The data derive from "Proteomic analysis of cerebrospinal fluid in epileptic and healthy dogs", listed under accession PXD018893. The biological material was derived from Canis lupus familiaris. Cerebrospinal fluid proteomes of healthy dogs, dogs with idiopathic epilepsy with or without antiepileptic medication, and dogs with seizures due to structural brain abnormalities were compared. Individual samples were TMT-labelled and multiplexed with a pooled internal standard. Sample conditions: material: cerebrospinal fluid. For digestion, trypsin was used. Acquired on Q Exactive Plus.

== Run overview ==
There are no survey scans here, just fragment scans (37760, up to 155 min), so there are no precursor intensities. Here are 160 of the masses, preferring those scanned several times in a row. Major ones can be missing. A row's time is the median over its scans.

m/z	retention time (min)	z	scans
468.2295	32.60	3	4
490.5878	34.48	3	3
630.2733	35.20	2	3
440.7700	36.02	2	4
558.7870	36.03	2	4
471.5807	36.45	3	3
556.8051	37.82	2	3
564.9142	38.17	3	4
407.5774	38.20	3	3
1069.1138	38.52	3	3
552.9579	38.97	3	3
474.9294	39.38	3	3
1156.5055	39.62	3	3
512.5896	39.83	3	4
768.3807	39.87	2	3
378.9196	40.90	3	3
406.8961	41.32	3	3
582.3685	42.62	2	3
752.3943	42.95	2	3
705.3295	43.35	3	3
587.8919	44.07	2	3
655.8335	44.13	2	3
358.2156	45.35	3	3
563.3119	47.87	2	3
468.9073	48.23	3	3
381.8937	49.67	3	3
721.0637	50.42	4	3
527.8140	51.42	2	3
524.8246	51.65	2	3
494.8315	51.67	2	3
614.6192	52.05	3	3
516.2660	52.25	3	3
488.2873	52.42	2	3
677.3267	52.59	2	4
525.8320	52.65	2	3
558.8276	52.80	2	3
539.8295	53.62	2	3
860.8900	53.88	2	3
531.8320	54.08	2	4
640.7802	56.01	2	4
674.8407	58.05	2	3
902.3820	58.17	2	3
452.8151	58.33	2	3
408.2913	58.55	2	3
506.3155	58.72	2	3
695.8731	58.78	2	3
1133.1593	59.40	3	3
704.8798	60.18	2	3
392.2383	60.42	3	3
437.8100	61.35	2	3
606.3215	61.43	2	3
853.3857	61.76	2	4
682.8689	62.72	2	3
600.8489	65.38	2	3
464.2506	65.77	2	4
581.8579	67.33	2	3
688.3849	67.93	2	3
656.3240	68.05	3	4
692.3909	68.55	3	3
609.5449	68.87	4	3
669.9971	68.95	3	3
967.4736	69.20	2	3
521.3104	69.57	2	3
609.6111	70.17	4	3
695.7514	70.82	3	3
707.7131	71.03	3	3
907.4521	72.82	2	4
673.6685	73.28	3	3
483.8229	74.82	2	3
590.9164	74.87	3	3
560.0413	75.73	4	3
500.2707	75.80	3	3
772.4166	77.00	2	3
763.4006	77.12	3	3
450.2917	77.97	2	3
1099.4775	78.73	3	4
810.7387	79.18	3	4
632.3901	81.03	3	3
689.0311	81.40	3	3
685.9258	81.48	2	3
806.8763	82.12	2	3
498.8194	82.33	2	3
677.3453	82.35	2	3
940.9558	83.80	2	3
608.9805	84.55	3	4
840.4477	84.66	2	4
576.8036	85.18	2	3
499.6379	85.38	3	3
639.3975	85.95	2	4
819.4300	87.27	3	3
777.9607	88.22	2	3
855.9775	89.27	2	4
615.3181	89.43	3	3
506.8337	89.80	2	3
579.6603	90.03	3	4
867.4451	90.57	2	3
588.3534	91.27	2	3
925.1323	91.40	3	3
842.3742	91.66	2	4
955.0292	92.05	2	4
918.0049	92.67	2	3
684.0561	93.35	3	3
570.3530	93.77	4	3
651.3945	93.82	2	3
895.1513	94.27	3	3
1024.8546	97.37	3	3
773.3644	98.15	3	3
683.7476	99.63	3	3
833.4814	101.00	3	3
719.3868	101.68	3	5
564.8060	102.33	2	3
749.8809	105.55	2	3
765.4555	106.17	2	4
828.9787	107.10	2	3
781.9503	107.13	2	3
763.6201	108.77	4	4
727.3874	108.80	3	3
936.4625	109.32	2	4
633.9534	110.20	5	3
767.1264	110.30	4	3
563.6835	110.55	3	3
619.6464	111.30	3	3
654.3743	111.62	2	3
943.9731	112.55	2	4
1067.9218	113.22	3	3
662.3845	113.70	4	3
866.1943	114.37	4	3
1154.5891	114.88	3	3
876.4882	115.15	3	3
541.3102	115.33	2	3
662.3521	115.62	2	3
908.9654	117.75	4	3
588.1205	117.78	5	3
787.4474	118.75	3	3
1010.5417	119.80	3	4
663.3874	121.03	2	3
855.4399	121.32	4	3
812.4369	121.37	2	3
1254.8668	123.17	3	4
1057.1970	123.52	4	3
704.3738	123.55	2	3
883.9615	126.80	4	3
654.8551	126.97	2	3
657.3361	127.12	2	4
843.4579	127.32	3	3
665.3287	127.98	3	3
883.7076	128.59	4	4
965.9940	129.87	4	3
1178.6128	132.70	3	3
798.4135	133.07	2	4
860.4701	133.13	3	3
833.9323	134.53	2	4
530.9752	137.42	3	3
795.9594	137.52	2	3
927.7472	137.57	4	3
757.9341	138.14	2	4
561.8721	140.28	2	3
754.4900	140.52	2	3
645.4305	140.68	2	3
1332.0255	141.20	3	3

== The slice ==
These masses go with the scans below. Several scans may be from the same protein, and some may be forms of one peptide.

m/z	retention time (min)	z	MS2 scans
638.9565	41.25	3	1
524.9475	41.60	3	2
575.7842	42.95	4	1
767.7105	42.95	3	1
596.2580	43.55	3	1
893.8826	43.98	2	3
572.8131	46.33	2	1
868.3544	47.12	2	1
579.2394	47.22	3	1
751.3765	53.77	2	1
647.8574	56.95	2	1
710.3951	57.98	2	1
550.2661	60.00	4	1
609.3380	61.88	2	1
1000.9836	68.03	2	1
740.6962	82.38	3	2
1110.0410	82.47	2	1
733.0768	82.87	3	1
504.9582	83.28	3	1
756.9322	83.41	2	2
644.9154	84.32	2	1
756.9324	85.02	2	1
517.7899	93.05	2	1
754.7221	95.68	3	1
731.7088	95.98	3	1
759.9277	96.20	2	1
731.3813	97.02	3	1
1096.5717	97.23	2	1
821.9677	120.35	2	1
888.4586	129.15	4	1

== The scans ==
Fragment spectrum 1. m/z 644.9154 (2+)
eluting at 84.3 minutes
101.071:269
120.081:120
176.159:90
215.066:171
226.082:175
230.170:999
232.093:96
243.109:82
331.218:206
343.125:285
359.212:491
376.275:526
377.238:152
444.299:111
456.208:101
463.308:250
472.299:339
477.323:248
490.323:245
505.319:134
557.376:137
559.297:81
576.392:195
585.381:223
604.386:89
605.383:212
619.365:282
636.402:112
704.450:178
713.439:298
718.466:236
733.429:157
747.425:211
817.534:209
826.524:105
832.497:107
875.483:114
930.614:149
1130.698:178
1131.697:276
Marked peaks:
mz,ion
101.071,immonium Q
230.170,cleaved tag
331.218,a1
359.212,b1
376.275,y1
444.299,a2
463.308,y2
472.299,b2
576.392,y3
585.381,b3
636.402,prec-NH3++
704.450,y4
713.439,b4
817.534,y5
826.524,b5
930.614,y6
Suggested sequence: (+229.16)-ELLQLSK(+229.16)
Assignment confidence: firm, 99%
From: Proenkephalin-A (A0A8C0TW28)
Further peaks fit a co-eluting peptide: (+229.16)-FLEQQNQVLQTK(+229.16), charge 3, m/z 645.37; its peaks: y2 477.323, b2 490.323, y3 605.383, b3 619.365, y4 718.466, b4 747.425, b5 875.483

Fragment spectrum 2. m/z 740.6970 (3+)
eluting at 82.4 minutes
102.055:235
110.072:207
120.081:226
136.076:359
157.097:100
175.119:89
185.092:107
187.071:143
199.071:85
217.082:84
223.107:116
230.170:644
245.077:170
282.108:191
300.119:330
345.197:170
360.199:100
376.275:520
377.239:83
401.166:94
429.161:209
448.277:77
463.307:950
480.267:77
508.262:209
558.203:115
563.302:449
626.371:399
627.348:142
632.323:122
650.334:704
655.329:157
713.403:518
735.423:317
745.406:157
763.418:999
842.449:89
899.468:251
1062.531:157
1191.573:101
Marked peaks:
mz,ion
102.055,immonium E
120.081,immonium F
136.076,immonium Y
157.097,internal-PS-CO
185.092,internal-PS
187.071,internal-AD
199.071,internal-ES-H2O
217.082,internal-ES
230.170,cleaved tag
245.077,internal-DE
282.108,internal-PSD-H2O
300.119,internal-PSD
376.275,y1
377.239,b1
429.161,internal-PSDE
448.277,b2
463.307,y2
558.203,internal-PSDEE
563.302,b3
626.371,y3
632.323,b4-H2O
650.334,b4
713.403,y4
735.423,a5
745.406,b5-H2O
763.418,b5
842.449,y5
899.468,y6
1062.531,b8
1191.573,b9
Suggested sequence: (+229.16)-FADSLPSDEEGESYSK(+229.16) with an M+1 precursor
Assignment confidence: firm, 99%
From: Proenkephalin-A (A0A8C0TW28)

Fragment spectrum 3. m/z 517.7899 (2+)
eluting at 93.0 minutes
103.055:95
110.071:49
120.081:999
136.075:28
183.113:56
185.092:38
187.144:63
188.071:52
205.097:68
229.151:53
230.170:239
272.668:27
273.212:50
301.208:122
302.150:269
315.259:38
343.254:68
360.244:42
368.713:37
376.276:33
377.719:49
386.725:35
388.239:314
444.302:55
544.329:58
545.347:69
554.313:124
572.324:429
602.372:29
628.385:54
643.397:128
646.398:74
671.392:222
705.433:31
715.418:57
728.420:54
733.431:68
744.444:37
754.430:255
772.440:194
Marked peaks:
mz,ion
205.097,y1
230.170,cleaved tag
302.150,y2
315.259,a1
343.254,b1
444.302,b2
545.347,b3
628.385,b4-H2O
646.398,b4
705.433,a5
715.418,b5-H2O
733.431,b5
Suggested sequence: (+229.16)-ITTTSPW
Assignment confidence: firm, 99%
From: Phosphatidylcholine-sterol acyltransferase (SLC12A4, A0A8C0SJ23)

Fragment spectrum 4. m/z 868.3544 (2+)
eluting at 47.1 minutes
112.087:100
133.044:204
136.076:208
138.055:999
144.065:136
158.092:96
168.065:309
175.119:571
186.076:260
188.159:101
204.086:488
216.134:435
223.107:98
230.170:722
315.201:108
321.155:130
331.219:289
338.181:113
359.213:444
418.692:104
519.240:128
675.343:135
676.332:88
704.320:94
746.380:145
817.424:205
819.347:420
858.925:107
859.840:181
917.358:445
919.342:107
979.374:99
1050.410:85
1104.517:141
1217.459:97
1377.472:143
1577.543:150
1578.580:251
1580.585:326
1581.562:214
Marked peaks:
mz,ion
112.087,immonium R-NH3
133.044,immonium C(cam)
136.076,immonium Y
158.092,y1-NH3
175.119,y1
230.170,cleaved tag
321.155,y2-NH3
331.219,a1
338.181,y2
359.213,b1
519.240,b2
704.320,b4
819.347,b5
859.840,prec-NH3++
917.358,y7
979.374,b6
1050.410,b7
1217.459,y10
1377.472,y11
Suggested sequence: (+229.16)-EC(+57.02)GQDC(+57.02)ATC(+57.02)SYR
Assignment confidence: firm, 99%
From: Proenkephalin-A (A0A8C0TW28)

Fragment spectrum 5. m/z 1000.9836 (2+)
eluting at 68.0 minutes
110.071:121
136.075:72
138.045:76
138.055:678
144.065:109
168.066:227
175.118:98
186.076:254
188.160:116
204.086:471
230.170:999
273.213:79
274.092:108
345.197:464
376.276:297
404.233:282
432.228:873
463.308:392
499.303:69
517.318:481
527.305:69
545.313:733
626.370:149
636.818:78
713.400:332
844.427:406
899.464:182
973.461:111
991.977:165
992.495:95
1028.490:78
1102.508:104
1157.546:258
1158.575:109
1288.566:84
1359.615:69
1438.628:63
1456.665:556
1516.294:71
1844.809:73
Marked peaks:
mz,ion
136.075,immonium Y
230.170,cleaved tag
345.197,b1
376.276,y1
404.233,a2
432.228,b2
463.308,y2
517.318,a3
527.305,b3-H2O
545.313,b3
626.370,y3
713.400,y4
844.427,b6
899.464,y6
973.461,b7
991.977,prec-H2O++
1028.490,y7
1102.508,b8
1157.546,y8
1288.566,b10
1359.615,y10
1438.628,y11-H2O
1456.665,y11
Suggested sequence: (+229.16)-DSLPSDEEGESYSK(+229.16)
Assignment confidence: good, 90%
From: Proenkephalin-A (A0A8C0TW28)

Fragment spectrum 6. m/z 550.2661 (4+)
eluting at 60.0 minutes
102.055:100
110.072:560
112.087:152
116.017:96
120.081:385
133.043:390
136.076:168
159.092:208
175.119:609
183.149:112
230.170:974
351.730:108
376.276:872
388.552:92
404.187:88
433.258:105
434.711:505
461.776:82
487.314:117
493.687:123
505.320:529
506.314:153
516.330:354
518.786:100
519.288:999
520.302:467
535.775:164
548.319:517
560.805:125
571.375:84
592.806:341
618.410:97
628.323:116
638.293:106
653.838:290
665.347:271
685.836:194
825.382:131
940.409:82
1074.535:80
Marked peaks: none made
Suggested sequence: not identified

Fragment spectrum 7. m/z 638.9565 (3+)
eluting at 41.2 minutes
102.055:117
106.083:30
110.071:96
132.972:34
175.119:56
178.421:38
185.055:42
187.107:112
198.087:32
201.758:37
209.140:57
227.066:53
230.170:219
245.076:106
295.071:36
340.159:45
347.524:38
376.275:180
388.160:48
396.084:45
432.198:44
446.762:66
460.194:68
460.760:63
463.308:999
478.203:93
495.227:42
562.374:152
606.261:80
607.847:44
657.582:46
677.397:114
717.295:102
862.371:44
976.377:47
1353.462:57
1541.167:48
Marked peaks:
mz,ion
102.055,a1
110.071,immonium H
187.107,internal-VS
227.066,internal-DE-H2O
230.170,cleaved tag
245.076,internal-DE
376.275,y1
460.194,b5-H2O
463.308,y2
478.203,b5
562.374,y3
606.261,b6
677.397,y4
717.295,b7-H2O
976.377,b10-H2O
1353.462,b13
Suggested sequence: EGGPHQEGSDDEDVSK(+229.16)
Assignment confidence: good, 90%
From: Proenkephalin-A (A0A8C0TW28)

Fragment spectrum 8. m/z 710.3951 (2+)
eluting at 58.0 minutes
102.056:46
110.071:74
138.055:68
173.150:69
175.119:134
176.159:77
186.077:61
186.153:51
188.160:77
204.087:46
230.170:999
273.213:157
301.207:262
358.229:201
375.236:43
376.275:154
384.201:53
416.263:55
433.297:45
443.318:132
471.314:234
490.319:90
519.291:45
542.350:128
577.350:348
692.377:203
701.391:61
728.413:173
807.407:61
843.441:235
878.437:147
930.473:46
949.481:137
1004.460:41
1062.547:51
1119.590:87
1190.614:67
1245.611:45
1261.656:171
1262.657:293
Marked peaks:
mz,ion
230.170,cleaved tag
273.213,a1
301.207,b1
358.229,b2
376.275,y1
433.297,y2
443.318,a3
471.314,b3
490.319,y3
542.350,b4
577.350,y4
692.377,y5
701.391,prec-H2O++
728.413,b6
807.407,y6
843.441,b7
878.437,y7
930.473,b8
949.481,y8
1119.590,y10
Suggested sequence: (+229.16)-AGLAADDSGGK(+229.16)
Assignment confidence: firm, 99%
From: Transmembrane protein 157 (FAM174A, A0A8C0SMD7)

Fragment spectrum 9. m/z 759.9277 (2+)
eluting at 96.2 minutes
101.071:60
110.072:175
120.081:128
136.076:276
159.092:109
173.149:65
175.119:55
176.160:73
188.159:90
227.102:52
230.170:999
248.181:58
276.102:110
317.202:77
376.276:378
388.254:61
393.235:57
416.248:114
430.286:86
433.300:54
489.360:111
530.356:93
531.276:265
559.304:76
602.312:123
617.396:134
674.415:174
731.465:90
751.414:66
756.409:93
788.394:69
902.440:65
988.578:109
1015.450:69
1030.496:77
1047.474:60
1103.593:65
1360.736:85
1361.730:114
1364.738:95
Marked peaks:
mz,ion
101.071,immonium Q
159.092,immonium W
230.170,cleaved tag
376.276,y1
388.254,a1
416.248,b1
489.360,y2
531.276,b2
602.312,b3
731.465,y4
751.414,prec-NH3++
788.394,b4
902.440,b5
988.578,y6
1030.496,b6
Suggested sequence: (+229.16)-WDAWNQLK(+229.16)
Assignment confidence: firm, 99%
From: Acyl-CoA-binding protein (DBI, Q9TQX6)

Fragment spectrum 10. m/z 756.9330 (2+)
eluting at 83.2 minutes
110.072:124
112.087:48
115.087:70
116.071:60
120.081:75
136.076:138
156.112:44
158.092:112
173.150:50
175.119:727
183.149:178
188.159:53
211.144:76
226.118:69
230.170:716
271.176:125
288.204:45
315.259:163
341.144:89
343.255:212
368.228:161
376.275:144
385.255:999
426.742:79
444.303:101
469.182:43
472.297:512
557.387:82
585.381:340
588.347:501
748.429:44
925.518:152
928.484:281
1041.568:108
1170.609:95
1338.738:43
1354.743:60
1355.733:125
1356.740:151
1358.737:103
Marked peaks:
mz,ion
112.087,immonium R-NH3
158.092,y1-NH3
175.119,y1
183.149,internal-LP-CO
211.144,internal-LP
226.118,internal-PQ
230.170,cleaved tag
271.176,y2-NH3
288.204,y2
315.259,a1
341.144,internal-PQD
343.255,b1
444.303,a2
472.297,b2
557.387,a3
585.381,b3
588.347,y6
925.518,b6
928.484,y9
1041.568,y10
1170.609,y11
1338.738,b11
Suggested sequence: (+229.16)-LELPQDGATALR
Assignment confidence: firm, 99%
From: Proenkephalin-A (A0A8C0TW28)

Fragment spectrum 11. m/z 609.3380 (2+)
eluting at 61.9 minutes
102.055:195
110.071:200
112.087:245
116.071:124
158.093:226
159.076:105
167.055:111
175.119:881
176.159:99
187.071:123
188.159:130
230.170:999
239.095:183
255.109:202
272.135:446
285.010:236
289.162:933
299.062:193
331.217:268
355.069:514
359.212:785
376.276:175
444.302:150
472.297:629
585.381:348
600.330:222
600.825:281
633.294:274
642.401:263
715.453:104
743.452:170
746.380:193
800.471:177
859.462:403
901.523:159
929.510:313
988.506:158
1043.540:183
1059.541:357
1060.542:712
Marked peaks:
mz,ion
102.055,immonium E
112.087,immonium R-NH3
158.093,y1-NH3
159.076,internal-GT
175.119,y1
187.071,internal-GE
230.170,cleaved tag
272.135,y2-NH3
289.162,y2
331.217,a1
359.212,b1
444.302,a2
472.297,b2
585.381,b3
600.330,prec-H2O++
600.825,prec-NH3++
633.294,y6
642.401,b4
715.453,a5
743.452,b5
746.380,y7
800.471,b6
859.462,y8
901.523,a7
929.510,b7
Suggested sequence: (+229.16)-ELLGTGENR
Assignment confidence: firm, 99%
From: Proenkephalin-A (A0A8C0TW28)

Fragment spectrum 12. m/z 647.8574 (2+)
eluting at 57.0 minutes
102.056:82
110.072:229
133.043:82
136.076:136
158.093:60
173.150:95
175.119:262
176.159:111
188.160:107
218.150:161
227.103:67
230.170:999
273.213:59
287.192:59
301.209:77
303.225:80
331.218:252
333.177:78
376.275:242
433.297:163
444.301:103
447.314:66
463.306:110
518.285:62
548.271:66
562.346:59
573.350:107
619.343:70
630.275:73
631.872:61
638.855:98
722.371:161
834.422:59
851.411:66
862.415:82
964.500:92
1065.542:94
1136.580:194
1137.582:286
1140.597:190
Marked peaks:
mz,ion
102.056,immonium E
133.043,immonium C(cam)
230.170,cleaved tag
303.225,a1
331.218,b1
376.275,y1
433.297,y2
444.301,b2
562.346,y3
573.350,b3
638.855,prec-H2O++
722.371,y4
834.422,a5
851.411,y5
862.415,b5
964.500,y6
Suggested sequence: (+229.16)-TLEC(+57.02)EGK(+229.16)
Assignment confidence: firm, 99%
From: Proenkephalin-A (A0A8C0TW28)

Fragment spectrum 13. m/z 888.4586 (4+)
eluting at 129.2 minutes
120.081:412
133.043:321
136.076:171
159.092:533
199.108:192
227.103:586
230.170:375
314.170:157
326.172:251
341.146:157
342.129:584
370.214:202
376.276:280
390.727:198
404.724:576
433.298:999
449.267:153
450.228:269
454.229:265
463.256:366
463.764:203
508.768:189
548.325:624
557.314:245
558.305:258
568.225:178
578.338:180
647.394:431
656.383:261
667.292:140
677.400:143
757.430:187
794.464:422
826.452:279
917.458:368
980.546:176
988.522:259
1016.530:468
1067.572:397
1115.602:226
Marked peaks: none made
Suggested sequence: unknown

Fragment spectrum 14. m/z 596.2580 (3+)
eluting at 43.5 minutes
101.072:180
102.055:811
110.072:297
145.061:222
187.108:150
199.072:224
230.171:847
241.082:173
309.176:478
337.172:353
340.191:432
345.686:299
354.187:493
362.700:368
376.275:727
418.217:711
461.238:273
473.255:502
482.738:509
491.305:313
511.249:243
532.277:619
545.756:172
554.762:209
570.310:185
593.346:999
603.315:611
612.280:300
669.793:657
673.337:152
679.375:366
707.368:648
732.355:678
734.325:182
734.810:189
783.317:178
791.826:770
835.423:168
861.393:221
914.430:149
Marked peaks:
mz,ion
101.072,immonium Q
102.055,immonium E
110.072,immonium H
187.108,y2-H2O
230.171,cleaved tag
354.187,b5++
418.217,b6++
473.255,b3
482.738,b7++
511.249,b8++
545.756,b9-H2O++
554.762,b9++
570.310,b4
612.280,b10++
669.793,b11++
679.375,a5
707.368,b5
783.317,b13-NH3++
791.826,b13++
835.423,b6
Suggested sequence: (+229.16)-EGGPHQEGSDDEDVS
Assignment confidence: firm, 99%
From: Proenkephalin-A (A0A8C0TW28)

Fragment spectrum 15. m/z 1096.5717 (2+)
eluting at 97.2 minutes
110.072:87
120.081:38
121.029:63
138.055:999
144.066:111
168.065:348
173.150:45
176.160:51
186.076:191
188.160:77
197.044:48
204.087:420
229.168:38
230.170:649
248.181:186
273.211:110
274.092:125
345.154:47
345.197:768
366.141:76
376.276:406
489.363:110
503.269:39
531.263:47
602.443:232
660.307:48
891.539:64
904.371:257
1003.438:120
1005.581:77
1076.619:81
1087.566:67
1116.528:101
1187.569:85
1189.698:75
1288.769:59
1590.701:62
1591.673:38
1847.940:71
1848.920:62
Marked peaks:
mz,ion
230.170,cleaved tag
345.197,b1
376.276,y1
489.363,y2
503.269,a3
531.263,b3
602.443,y3
660.307,b4
891.539,y6
904.371,b6
1003.438,b7
1005.581,y7
1076.619,y8
1087.566,prec-H2O++
1116.528,b8
1187.569,b9
1189.698,y9
1288.769,y10
1590.701,b13
1847.940,y15
Suggested sequence: (+229.16)-N(+0.98)GEEEDVLANSSDLLK(+229.16)
Assignment confidence: firm, 99%
From: Proenkephalin-A (A0A8C0TW28)

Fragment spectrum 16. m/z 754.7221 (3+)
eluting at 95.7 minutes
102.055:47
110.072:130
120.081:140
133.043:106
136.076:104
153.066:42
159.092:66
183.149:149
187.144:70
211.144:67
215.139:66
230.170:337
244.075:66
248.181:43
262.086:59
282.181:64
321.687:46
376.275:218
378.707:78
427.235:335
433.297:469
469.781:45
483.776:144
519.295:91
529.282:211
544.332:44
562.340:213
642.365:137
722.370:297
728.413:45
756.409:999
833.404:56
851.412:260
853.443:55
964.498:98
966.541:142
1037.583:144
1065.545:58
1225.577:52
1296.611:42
Compared with scan 12, this peptide measures about 967.44 Da heavier. Recurring here: scan 12's y1, y2, y3, y4, y5 and y6.
Marked peaks:
mz,ion
102.055,immonium E
133.043,immonium C(cam)
183.149,internal-PL-CO
187.144,internal-TL-CO
211.144,internal-PL
215.139,internal-TL
230.170,cleaved tag
244.075,internal-C(+57.02)T-H2O
262.086,internal-C(+57.02)T
282.181,internal-PLA
376.275,y1
433.297,y2
529.282,b3
544.332,y3-H2O
562.340,y3
642.365,b4
722.370,y4
728.413,a5
756.409,b5
833.404,y5-H2O
851.412,y5
964.498,y6
966.541,b7
1037.583,b8
1065.545,y7
1225.577,y8
1296.611,y9
Suggested sequence: (+229.16)-PSDLNPLAC(+57.02)TLEC(+57.02)EGK(+229.16)
Assignment confidence: firm, 99%
From: Proenkephalin-A (A0A8C0TW28)

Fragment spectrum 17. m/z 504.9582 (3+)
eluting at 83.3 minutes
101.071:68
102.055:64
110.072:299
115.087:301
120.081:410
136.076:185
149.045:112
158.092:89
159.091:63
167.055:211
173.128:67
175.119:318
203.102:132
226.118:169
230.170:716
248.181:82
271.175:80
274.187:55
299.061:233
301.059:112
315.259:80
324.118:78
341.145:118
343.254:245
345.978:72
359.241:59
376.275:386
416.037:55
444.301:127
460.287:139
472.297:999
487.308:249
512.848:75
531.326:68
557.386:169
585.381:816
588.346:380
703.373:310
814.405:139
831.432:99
The same neutral mass as scan 10, at another charge and at about the same time. Shared peaks include scan 10's b1, b2, b3, y1 and y6.
Marked peaks:
mz,ion
101.071,immonium Q
102.055,immonium E
158.092,y1-NH3
175.119,y1
226.118,internal-PQ
230.170,cleaved tag
271.175,y2-NH3
315.259,a1
341.145,internal-PQD
343.254,b1
359.241,y3
444.301,a2
460.287,y4
472.297,b2
531.326,y5
557.386,a3
585.381,b3
588.346,y6
703.373,y7
814.405,y8-NH3
831.432,y8
Suggested sequence: (+229.16)-LELPQDGATALR
Assignment confidence: firm, 99%
From: Proenkephalin-A (A0A8C0TW28)

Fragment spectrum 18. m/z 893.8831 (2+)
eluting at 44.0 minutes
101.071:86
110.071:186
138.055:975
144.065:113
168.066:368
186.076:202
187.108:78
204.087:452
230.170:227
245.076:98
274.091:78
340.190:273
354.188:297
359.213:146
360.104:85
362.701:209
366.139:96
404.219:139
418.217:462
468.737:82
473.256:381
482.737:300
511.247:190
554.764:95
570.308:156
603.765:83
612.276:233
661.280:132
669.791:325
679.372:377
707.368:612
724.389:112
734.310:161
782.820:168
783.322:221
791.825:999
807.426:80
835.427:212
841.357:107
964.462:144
The same neutral mass as scan 14, at another charge and at about the same time. Shared peaks include that scan's b5, b6, b7++, b8++, b9++, b10++, b11++ and b13++.
Marked peaks:
mz,ion
101.071,immonium Q
110.071,immonium H
187.108,y2-H2O
230.170,cleaved tag
245.076,internal-DE
359.213,b1
360.104,internal-DDE
473.256,b3
482.737,b7++
511.247,b8++
554.764,b9++
570.308,b4
603.765,b10-NH3++
612.276,b10++
661.280,b11-NH3++
669.791,b11++
679.372,a5
707.368,b5
734.310,b12++
782.820,b13-H2O++
783.322,b13-NH3++
791.825,b13++
807.426,a6
835.427,b6
841.357,b14++
964.462,b7
Suggested sequence: (+229.16)-EGGPHQEGSDDEDVS
Assignment confidence: firm, 99%
From: Proenkephalin-A (A0A8C0TW28)

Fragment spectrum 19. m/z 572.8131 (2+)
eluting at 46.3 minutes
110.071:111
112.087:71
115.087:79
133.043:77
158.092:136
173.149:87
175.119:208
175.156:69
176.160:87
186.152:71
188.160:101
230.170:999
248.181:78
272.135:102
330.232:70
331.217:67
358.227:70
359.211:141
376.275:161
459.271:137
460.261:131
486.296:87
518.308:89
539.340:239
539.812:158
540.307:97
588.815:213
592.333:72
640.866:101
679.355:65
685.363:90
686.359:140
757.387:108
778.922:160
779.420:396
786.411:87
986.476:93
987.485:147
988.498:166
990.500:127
Marked peaks:
mz,ion
112.087,immonium R-NH3
158.092,y1-NH3
175.119,y1
230.170,cleaved tag
272.135,y3-NH3
331.217,a1
359.211,b1
459.271,y5
460.261,b2
685.363,y7
686.359,b4
757.387,b5
786.411,y8
Suggested sequence: (+229.16)-ETPEAVGGR
Assignment confidence: firm, 99%
From: InaF motif containing 1 (INAFM1, A0A8C0RFF1)

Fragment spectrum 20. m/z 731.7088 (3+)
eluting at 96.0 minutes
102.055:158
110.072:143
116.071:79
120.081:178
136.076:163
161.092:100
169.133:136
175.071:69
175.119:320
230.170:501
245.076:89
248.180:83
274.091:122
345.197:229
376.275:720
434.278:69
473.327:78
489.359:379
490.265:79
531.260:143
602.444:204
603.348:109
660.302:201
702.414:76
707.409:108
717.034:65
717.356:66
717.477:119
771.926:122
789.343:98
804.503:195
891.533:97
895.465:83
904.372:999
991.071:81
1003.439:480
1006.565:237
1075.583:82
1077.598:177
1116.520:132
Compared with scan 15, the neutral mass is about 0.98 Da heavier. The peaks in common include scan 15's b4, b6, b7, b8, y1, y2, y3 and y6. Shifted by that mass: scan 15's y7 to 1006.565, y8 to 1077.598.
Marked peaks:
mz,ion
102.055,immonium E
175.071,internal-SS
230.170,cleaved tag
245.076,internal-ED
345.197,b1
376.275,y1
489.359,y2
531.260,b3
602.444,y3
660.302,b4
789.343,b5
804.503,y5
891.533,y6
904.372,b6
1003.439,b7
1006.565,y7
1077.598,y8
1116.520,b8
Suggested sequence: (+229.16)-N(+0.98)GEEEDVLAN(+0.98)SSDLLK(+229.16)
Assignment confidence: firm, 99%
From: Proenkephalin-A (A0A8C0TW28)

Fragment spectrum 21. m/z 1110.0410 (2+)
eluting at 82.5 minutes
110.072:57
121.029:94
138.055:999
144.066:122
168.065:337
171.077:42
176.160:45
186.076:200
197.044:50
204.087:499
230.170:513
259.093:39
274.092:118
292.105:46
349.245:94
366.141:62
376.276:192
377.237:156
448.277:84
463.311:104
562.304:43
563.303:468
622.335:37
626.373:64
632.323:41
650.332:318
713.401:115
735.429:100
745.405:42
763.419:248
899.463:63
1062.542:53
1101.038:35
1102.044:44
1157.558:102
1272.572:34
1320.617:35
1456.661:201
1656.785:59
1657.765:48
Relative to scan 5, this peptide measures about 218.11 Da heavier. The peaks in common include that scan's y1, y2, y3, y4, y6, y8 and y11. Moved by the same mass: scan 5's b1 to 563.303 (b3 here), b2 to 650.332 (b4 here), b3 to 763.419 (b5 here), b6 to 1062.542 (b8 here), b8 to 1320.617 (b10 here).
Marked peaks:
mz,ion
230.170,cleaved tag
259.093,internal-EE
349.245,a1
376.276,y1
377.237,b1
448.277,b2
463.311,y2
563.303,b3
622.335,a4
626.373,y3
632.323,b4-H2O
650.332,b4
713.401,y4
735.429,a5
745.405,b5-H2O
763.419,b5
899.463,y6
1062.542,b8
1101.038,prec-H2O++
1157.558,y8
1272.572,y9
1320.617,b10
1456.661,y11
1656.785,y13
Suggested sequence: (+229.16)-FADSLPSDEEGESYSK(+229.16)
Assignment confidence: firm, 99%
From: Proenkephalin-A (A0A8C0TW28)

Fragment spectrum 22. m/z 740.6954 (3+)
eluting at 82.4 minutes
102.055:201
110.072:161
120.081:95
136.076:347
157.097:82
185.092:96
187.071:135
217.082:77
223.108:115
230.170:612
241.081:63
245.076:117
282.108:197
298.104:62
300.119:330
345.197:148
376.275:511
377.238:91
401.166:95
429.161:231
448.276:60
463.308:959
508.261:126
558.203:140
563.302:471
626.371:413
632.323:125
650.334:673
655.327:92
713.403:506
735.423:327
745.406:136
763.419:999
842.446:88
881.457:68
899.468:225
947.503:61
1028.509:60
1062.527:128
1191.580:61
Marked peaks:
mz,ion
102.055,immonium E
120.081,immonium F
136.076,immonium Y
157.097,internal-PS-CO
185.092,internal-PS
187.071,internal-AD
217.082,internal-ES
230.170,cleaved tag
245.076,internal-DE
282.108,internal-PSD-H2O
300.119,internal-PSD
376.275,y1
377.238,b1
429.161,internal-PSDE
448.276,b2
463.308,y2
558.203,internal-PSDEE
563.302,b3
626.371,y3
632.323,b4-H2O
650.334,b4
713.403,y4
735.423,a5
745.406,b5-H2O
763.419,b5
842.446,y5
881.457,y6-H2O
899.468,y6
947.503,b7
1028.509,y7
1062.527,b8
1191.580,b9
Suggested sequence: (+229.16)-FADSLPSDEEGESYSK(+229.16) with an M+1 precursor
Assignment confidence: firm, 99%
From: Proenkephalin-A (A0A8C0TW28)

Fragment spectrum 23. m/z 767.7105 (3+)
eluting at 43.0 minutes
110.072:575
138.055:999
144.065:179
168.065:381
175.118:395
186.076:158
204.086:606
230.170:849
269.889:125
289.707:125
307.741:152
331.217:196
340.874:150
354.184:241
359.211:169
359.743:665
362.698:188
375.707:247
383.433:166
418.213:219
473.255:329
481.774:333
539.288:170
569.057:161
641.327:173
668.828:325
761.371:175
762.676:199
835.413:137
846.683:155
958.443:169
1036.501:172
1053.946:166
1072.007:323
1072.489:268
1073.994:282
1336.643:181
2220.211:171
Marked peaks:
mz,ion
110.072,immonium H
175.118,y1
230.170,cleaved tag
331.217,a1
354.184,b5++
359.211,b1
359.743,y4++
418.213,b6++
473.255,b3
481.774,y6++
539.288,y7++
668.828,y10++
761.371,prec-H2O+++
835.413,b6
1336.643,y10
Suggested sequence: (+229.16)-EGGPHQEGSDDEDVSK(+229.16)R with an M+1 precursor
Assignment confidence: firm, 99%
From: Proenkephalin-A (A0A8C0TW28)

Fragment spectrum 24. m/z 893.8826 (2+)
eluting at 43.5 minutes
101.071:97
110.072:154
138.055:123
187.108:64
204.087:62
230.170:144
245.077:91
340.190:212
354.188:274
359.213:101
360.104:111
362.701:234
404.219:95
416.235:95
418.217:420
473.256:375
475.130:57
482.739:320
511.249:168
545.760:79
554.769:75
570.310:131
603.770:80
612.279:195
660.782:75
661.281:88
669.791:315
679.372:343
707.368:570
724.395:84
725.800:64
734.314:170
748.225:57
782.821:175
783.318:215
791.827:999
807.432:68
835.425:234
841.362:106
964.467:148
Same precursor as scan 18. Shared peaks include that scan's b7++, b8++, b9++, b10++, b11++, b12++, b13++ and b14++.
Marked peaks:
mz,ion
101.071,immonium Q
110.072,immonium H
187.108,y2-H2O
230.170,cleaved tag
245.077,internal-DE
359.213,b1
360.104,internal-DDE
416.235,b2
473.256,b3
475.130,internal-DDED
482.739,b7++
511.249,b8++
545.760,b9-H2O++
554.769,b9++
570.310,b4
603.770,b10-NH3++
612.279,b10++
660.782,b11-H2O++
661.281,b11-NH3++
669.791,b11++
679.372,a5
707.368,b5
725.800,b12-NH3++
734.314,b12++
782.821,b13-H2O++
783.318,b13-NH3++
791.827,b13++
807.432,a6
835.425,b6
841.362,b14++
964.467,b7
Suggested sequence: (+229.16)-EGGPHQEGSDDEDVS
Assignment confidence: firm, 99%
From: Proenkephalin-A (A0A8C0TW28)

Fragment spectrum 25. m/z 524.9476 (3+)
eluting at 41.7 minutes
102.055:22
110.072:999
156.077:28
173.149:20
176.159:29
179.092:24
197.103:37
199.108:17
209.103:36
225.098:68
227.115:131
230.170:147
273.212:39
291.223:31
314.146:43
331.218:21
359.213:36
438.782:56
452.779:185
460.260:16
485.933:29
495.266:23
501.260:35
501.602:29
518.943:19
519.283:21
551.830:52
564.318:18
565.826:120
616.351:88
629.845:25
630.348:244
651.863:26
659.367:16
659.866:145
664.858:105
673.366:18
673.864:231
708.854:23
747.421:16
Marked peaks:
mz,ion
102.055,immonium E
110.072,immonium H
197.103,internal-SH-CO
209.103,y2-H2O
225.098,internal-SH
227.115,y2
230.170,cleaved tag
314.146,y3
331.218,a1
359.213,b1
452.779,b4++
460.260,b2
518.943,prec-H2O+++
565.826,b6++
630.348,b7++
664.858,b8-H2O++
673.864,b8++
Suggested sequence: (+229.16)-ETSK(+229.16)PEESHA
Assignment confidence: firm, 98%
From: Proenkephalin-A (A0A8C0TW28)

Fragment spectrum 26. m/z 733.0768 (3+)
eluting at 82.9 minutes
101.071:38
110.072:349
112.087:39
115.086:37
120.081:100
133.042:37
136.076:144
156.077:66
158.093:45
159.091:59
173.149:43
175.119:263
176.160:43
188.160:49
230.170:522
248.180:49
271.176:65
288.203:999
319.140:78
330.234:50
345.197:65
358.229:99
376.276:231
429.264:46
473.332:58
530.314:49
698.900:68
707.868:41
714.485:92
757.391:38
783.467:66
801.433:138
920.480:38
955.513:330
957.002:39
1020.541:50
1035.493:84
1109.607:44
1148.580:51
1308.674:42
Marked peaks:
mz,ion
101.071,immonium Q
112.087,immonium R-NH3
158.093,y1-NH3
175.119,y1
230.170,cleaved tag
271.176,y2-NH3
288.203,y2
330.234,a1
358.229,b1
429.264,b2
530.314,b3
698.900,y12++
783.467,y7
801.433,b6
955.513,b16++
Suggested sequence: (+229.16)-QATVGDINTERPGLLDLR
Assignment confidence: good, 90%
From: Acyl-CoA-binding protein (DBI, Q9TQX6)

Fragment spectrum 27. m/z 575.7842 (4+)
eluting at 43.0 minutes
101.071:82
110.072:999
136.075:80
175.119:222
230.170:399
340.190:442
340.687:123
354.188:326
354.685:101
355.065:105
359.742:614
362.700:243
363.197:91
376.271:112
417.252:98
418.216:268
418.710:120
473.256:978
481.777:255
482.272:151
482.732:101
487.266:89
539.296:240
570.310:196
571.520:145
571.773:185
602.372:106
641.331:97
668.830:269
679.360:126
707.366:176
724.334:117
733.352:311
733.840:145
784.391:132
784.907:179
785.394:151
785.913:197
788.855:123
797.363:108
Relative to scan 14, the neutral mass is about 513.36 Da heavier. Recurring here: that scan's b3, b4, b5, b5++, b6++ and b7++.
Marked peaks:
mz,ion
101.071,immonium Q
110.072,immonium H
175.119,y1
230.170,cleaved tag
354.188,b5++
359.742,y4++
417.252,y5++
418.216,b6++
473.256,b3
481.777,y6++
482.732,b7++
539.296,y7++
570.310,b4
571.520,prec-NH3++++
571.773,prec-NH3++++ 13C
668.830,y10++
707.366,b5
733.352,y11++
Suggested sequence: (+229.16)-EGGPHQEGSDDEDVSK(+229.16)R
Assignment confidence: firm, 99%
From: Proenkephalin-A (A0A8C0TW28)

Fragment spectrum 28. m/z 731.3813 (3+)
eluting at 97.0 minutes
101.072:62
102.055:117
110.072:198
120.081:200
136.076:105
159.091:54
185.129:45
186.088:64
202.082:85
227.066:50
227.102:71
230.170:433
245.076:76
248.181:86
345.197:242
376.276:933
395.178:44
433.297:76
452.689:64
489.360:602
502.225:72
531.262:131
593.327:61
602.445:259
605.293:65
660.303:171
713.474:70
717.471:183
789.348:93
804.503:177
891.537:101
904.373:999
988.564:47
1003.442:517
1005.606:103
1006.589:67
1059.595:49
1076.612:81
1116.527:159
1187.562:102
The same neutral mass as scan 15, in a different charge state and at about the same time. Shared peaks include scan 15's b7, b8, b9, y1, y2, y3, y6 and y8.
Marked peaks:
mz,ion
102.055,immonium E
185.129,internal-LA
186.088,internal-AN
202.082,internal-NS
227.066,internal-ED-H2O
230.170,cleaved tag
245.076,internal-ED
345.197,b1
376.276,y1
489.360,y2
531.262,b3
602.445,y3
660.303,b4
717.471,y4
789.348,b5
804.503,y5
891.537,y6
904.373,b6
1003.442,b7
1059.595,y8-NH3
1076.612,y8
1116.527,b8
1187.562,b9
Suggested sequence: (+229.16)-N(+0.98)GEEEDVLANSSDLLK(+229.16)
Assignment confidence: firm, 99%
From: Proenkephalin-A (A0A8C0TW28)

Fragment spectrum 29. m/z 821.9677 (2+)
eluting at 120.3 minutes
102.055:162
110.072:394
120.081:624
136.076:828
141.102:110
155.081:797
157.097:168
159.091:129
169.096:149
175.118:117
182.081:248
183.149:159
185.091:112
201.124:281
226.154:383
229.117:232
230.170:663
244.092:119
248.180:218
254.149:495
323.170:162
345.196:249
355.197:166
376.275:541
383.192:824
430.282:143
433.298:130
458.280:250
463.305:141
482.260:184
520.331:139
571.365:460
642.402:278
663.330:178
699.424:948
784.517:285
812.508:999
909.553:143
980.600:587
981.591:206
Marked peaks:
mz,ion
102.055,immonium E
136.076,immonium Y
182.081,y1
230.170,cleaved tag
254.149,internal-PGV
323.170,internal-PAPG
345.196,b1
383.192,internal-PGVE
430.282,a2
458.280,b2
482.260,internal-PGVEV
571.365,b3
642.402,b4
663.330,y6
699.424,b5
784.517,a6
812.508,b6
909.553,b7
980.600,b8
Suggested sequence: (+229.16)-DLLAGLPAPGVEVY
Assignment confidence: firm, 99%
From: Phosphatidylcholine-sterol acyltransferase (SLC12A4, A0A8C0SJ23)

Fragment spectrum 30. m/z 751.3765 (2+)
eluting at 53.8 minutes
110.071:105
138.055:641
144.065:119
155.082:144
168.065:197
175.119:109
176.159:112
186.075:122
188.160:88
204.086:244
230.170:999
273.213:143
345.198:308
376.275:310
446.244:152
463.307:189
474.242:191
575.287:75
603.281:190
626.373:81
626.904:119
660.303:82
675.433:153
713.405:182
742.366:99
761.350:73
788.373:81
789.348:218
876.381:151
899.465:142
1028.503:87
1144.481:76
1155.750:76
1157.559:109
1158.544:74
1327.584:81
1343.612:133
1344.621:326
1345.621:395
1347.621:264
Against scan 5, this peptide measures about 499.21 Da lighter. The peaks in common include that scan's b1, y1, y2, y3, y4, y6, y7 and y8. Shifted by that mass: that scan's b7 to 474.242 (b2 here), b8 to 603.281 (b3 here), b10 to 789.348 (b5 here).
Marked peaks:
mz,ion
230.170,cleaved tag
345.198,b1
376.275,y1
446.244,a2
463.307,y2
474.242,b2
575.287,a3
603.281,b3
626.373,y3
660.303,b4
713.405,y4
742.366,prec-H2O++
761.350,a5
789.348,b5
876.381,b6
899.465,y6
1028.503,y7
1157.559,y8
Suggested sequence: (+229.16)-DEEGESYSK(+229.16)
Assignment confidence: firm, 99%
From: Proenkephalin-A (A0A8C0TW28)

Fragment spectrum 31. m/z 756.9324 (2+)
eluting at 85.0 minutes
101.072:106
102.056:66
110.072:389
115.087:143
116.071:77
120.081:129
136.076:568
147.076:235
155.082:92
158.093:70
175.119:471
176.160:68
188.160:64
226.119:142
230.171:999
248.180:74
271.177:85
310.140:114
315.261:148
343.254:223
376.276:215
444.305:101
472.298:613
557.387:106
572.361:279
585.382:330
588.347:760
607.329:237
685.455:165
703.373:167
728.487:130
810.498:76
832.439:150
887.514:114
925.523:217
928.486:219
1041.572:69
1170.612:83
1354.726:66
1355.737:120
Same precursor as scan 10, but 2 min later. Recurring here: scan 10's b2, b3, b6, y1, y6, y9, y10 and y11.
Marked peaks:
mz,ion
101.072,immonium Q
102.056,immonium E
158.093,y1-NH3
175.119,y1
226.119,internal-PQ
230.171,cleaved tag
271.177,y2-NH3
315.261,a1
343.254,b1
444.305,a2
472.298,b2
557.387,a3
585.382,b3
588.347,y6
703.373,y7
810.498,b5
925.523,b6
928.486,y9
1041.572,y10
1170.612,y11
Suggested sequence: (+229.16)-LELPQDGATALR
Assignment confidence: firm, 99%
From: Proenkephalin-A (A0A8C0TW28)

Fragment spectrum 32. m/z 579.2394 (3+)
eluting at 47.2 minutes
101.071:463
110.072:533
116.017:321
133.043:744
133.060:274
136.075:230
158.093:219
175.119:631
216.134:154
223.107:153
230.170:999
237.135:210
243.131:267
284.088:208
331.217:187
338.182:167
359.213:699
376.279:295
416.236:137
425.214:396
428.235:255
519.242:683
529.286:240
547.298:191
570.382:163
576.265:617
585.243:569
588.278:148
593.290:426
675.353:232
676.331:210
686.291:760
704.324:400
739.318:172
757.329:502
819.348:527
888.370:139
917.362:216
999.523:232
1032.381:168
The same neutral mass as scan 4, at another charge and at about the same time. Shared peaks include that scan's b1, b2, b4, b5, y1, y2 and y7.
Marked peaks:
mz,ion
101.071,immonium Q
133.043,immonium C(cam)
136.075,immonium Y
158.093,y1-NH3
175.119,y1
230.170,cleaved tag
331.217,a1
338.182,y2
359.213,b1
425.214,y3
519.242,b2
576.265,b3
585.243,y4
676.331,a4
686.291,y5
704.324,b4
739.318,y6-H2O
757.329,y6
819.348,b5
917.362,y7
1032.381,y8
Suggested sequence: (+229.16)-EC(+57.02)GQDC(+57.02)ATC(+57.02)SYR
Assignment confidence: firm, 99%
From: Proenkephalin-A (A0A8C0TW28)

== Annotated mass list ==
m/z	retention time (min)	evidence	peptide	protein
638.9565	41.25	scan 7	EGGPHQEGSDDEDVSK(+229.16)	Proenkephalin-A (A0A8C0TW28)
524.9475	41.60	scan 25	(+229.16)-ETSK(+229.16)PEESHA	Proenkephalin-A (A0A8C0TW28)
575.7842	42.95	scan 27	(+229.16)-EGGPHQEGSDDEDVSK(+229.16)R	Proenkephalin-A (A0A8C0TW28)
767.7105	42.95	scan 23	(+229.16)-EGGPHQEGSDDEDVSK(+229.16)R with an M+1 precursor	Proenkephalin-A (A0A8C0TW28)
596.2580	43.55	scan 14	(+229.16)-EGGPHQEGSDDEDVS	Proenkephalin-A (A0A8C0TW28)
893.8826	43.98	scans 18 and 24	(+229.16)-EGGPHQEGSDDEDVS	Proenkephalin-A (A0A8C0TW28)
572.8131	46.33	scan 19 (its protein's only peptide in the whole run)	(+229.16)-ETPEAVGGR	INAFM1 (rests on one peptide)
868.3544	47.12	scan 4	(+229.16)-EC(+57.02)GQDC(+57.02)ATC(+57.02)SYR	Proenkephalin-A (A0A8C0TW28)
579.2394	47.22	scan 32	(+229.16)-EC(+57.02)GQDC(+57.02)ATC(+57.02)SYR	Proenkephalin-A (A0A8C0TW28)
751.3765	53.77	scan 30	(+229.16)-DEEGESYSK(+229.16)	Proenkephalin-A (A0A8C0TW28)
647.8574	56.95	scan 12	(+229.16)-TLEC(+57.02)EGK(+229.16)	Proenkephalin-A (A0A8C0TW28)
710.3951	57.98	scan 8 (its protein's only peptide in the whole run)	(+229.16)-AGLAADDSGGK(+229.16)	FAM174A (rests on one peptide)
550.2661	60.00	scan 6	not assigned	-
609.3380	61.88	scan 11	(+229.16)-ELLGTGENR	Proenkephalin-A (A0A8C0TW28)
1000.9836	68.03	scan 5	(+229.16)-DSLPSDEEGESYSK(+229.16)	Proenkephalin-A (A0A8C0TW28)
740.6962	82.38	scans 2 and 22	(+229.16)-FADSLPSDEEGESYSK(+229.16) with an M+1 precursor	Proenkephalin-A (A0A8C0TW28)
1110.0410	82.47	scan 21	(+229.16)-FADSLPSDEEGESYSK(+229.16)	Proenkephalin-A (A0A8C0TW28)
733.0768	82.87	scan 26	(+229.16)-QATVGDINTERPGLLDLR	DBI
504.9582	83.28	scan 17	(+229.16)-LELPQDGATALR	Proenkephalin-A (A0A8C0TW28)
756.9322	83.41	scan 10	(+229.16)-LELPQDGATALR	Proenkephalin-A (A0A8C0TW28)
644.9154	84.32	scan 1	(+229.16)-ELLQLSK(+229.16)	Proenkephalin-A (A0A8C0TW28)
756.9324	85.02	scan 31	(+229.16)-LELPQDGATALR	Proenkephalin-A (A0A8C0TW28)
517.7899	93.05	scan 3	(+229.16)-ITTTSPW	SLC12A4
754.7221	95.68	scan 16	(+229.16)-PSDLNPLAC(+57.02)TLEC(+57.02)EGK(+229.16)	Proenkephalin-A (A0A8C0TW28)
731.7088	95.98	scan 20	(+229.16)-N(+0.98)GEEEDVLAN(+0.98)SSDLLK(+229.16)	Proenkephalin-A (A0A8C0TW28)
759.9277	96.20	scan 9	(+229.16)-WDAWNQLK(+229.16)	DBI
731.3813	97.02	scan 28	(+229.16)-N(+0.98)GEEEDVLANSSDLLK(+229.16)	Proenkephalin-A (A0A8C0TW28)
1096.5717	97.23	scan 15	(+229.16)-N(+0.98)GEEEDVLANSSDLLK(+229.16)	Proenkephalin-A (A0A8C0TW28)
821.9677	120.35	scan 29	(+229.16)-DLLAGLPAPGVEVY	SLC12A4
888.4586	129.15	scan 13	not assigned	-

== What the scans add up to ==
- Scans 1, 2, 4, 5, 7, 10, 11, 12, 14, 15, 16, 17, 18, 20, 21, 22, 23, 24, 25, 27, 28, 30, 31 and 32: 14 peptides of Proenkephalin-A (A0A8C0TW28). These scans cover residues 278-289, 293-308, 320-348, 396-437 and 489-504 of its 519 residues.
- Scans 3 and 29: 2 peptides of Phosphatidylcholine-sterol acyltransferase (SLC12A4, A0A8C0SJ23). These scans cover residues 1327-1333 and 1381-1394 of its 1498 residues.
- Scans 9 and 26: 2 peptides of Acyl-CoA-binding protein (DBI, Q9TQX6). These scans cover residues 34-51 and 56-63 of its 87 residues.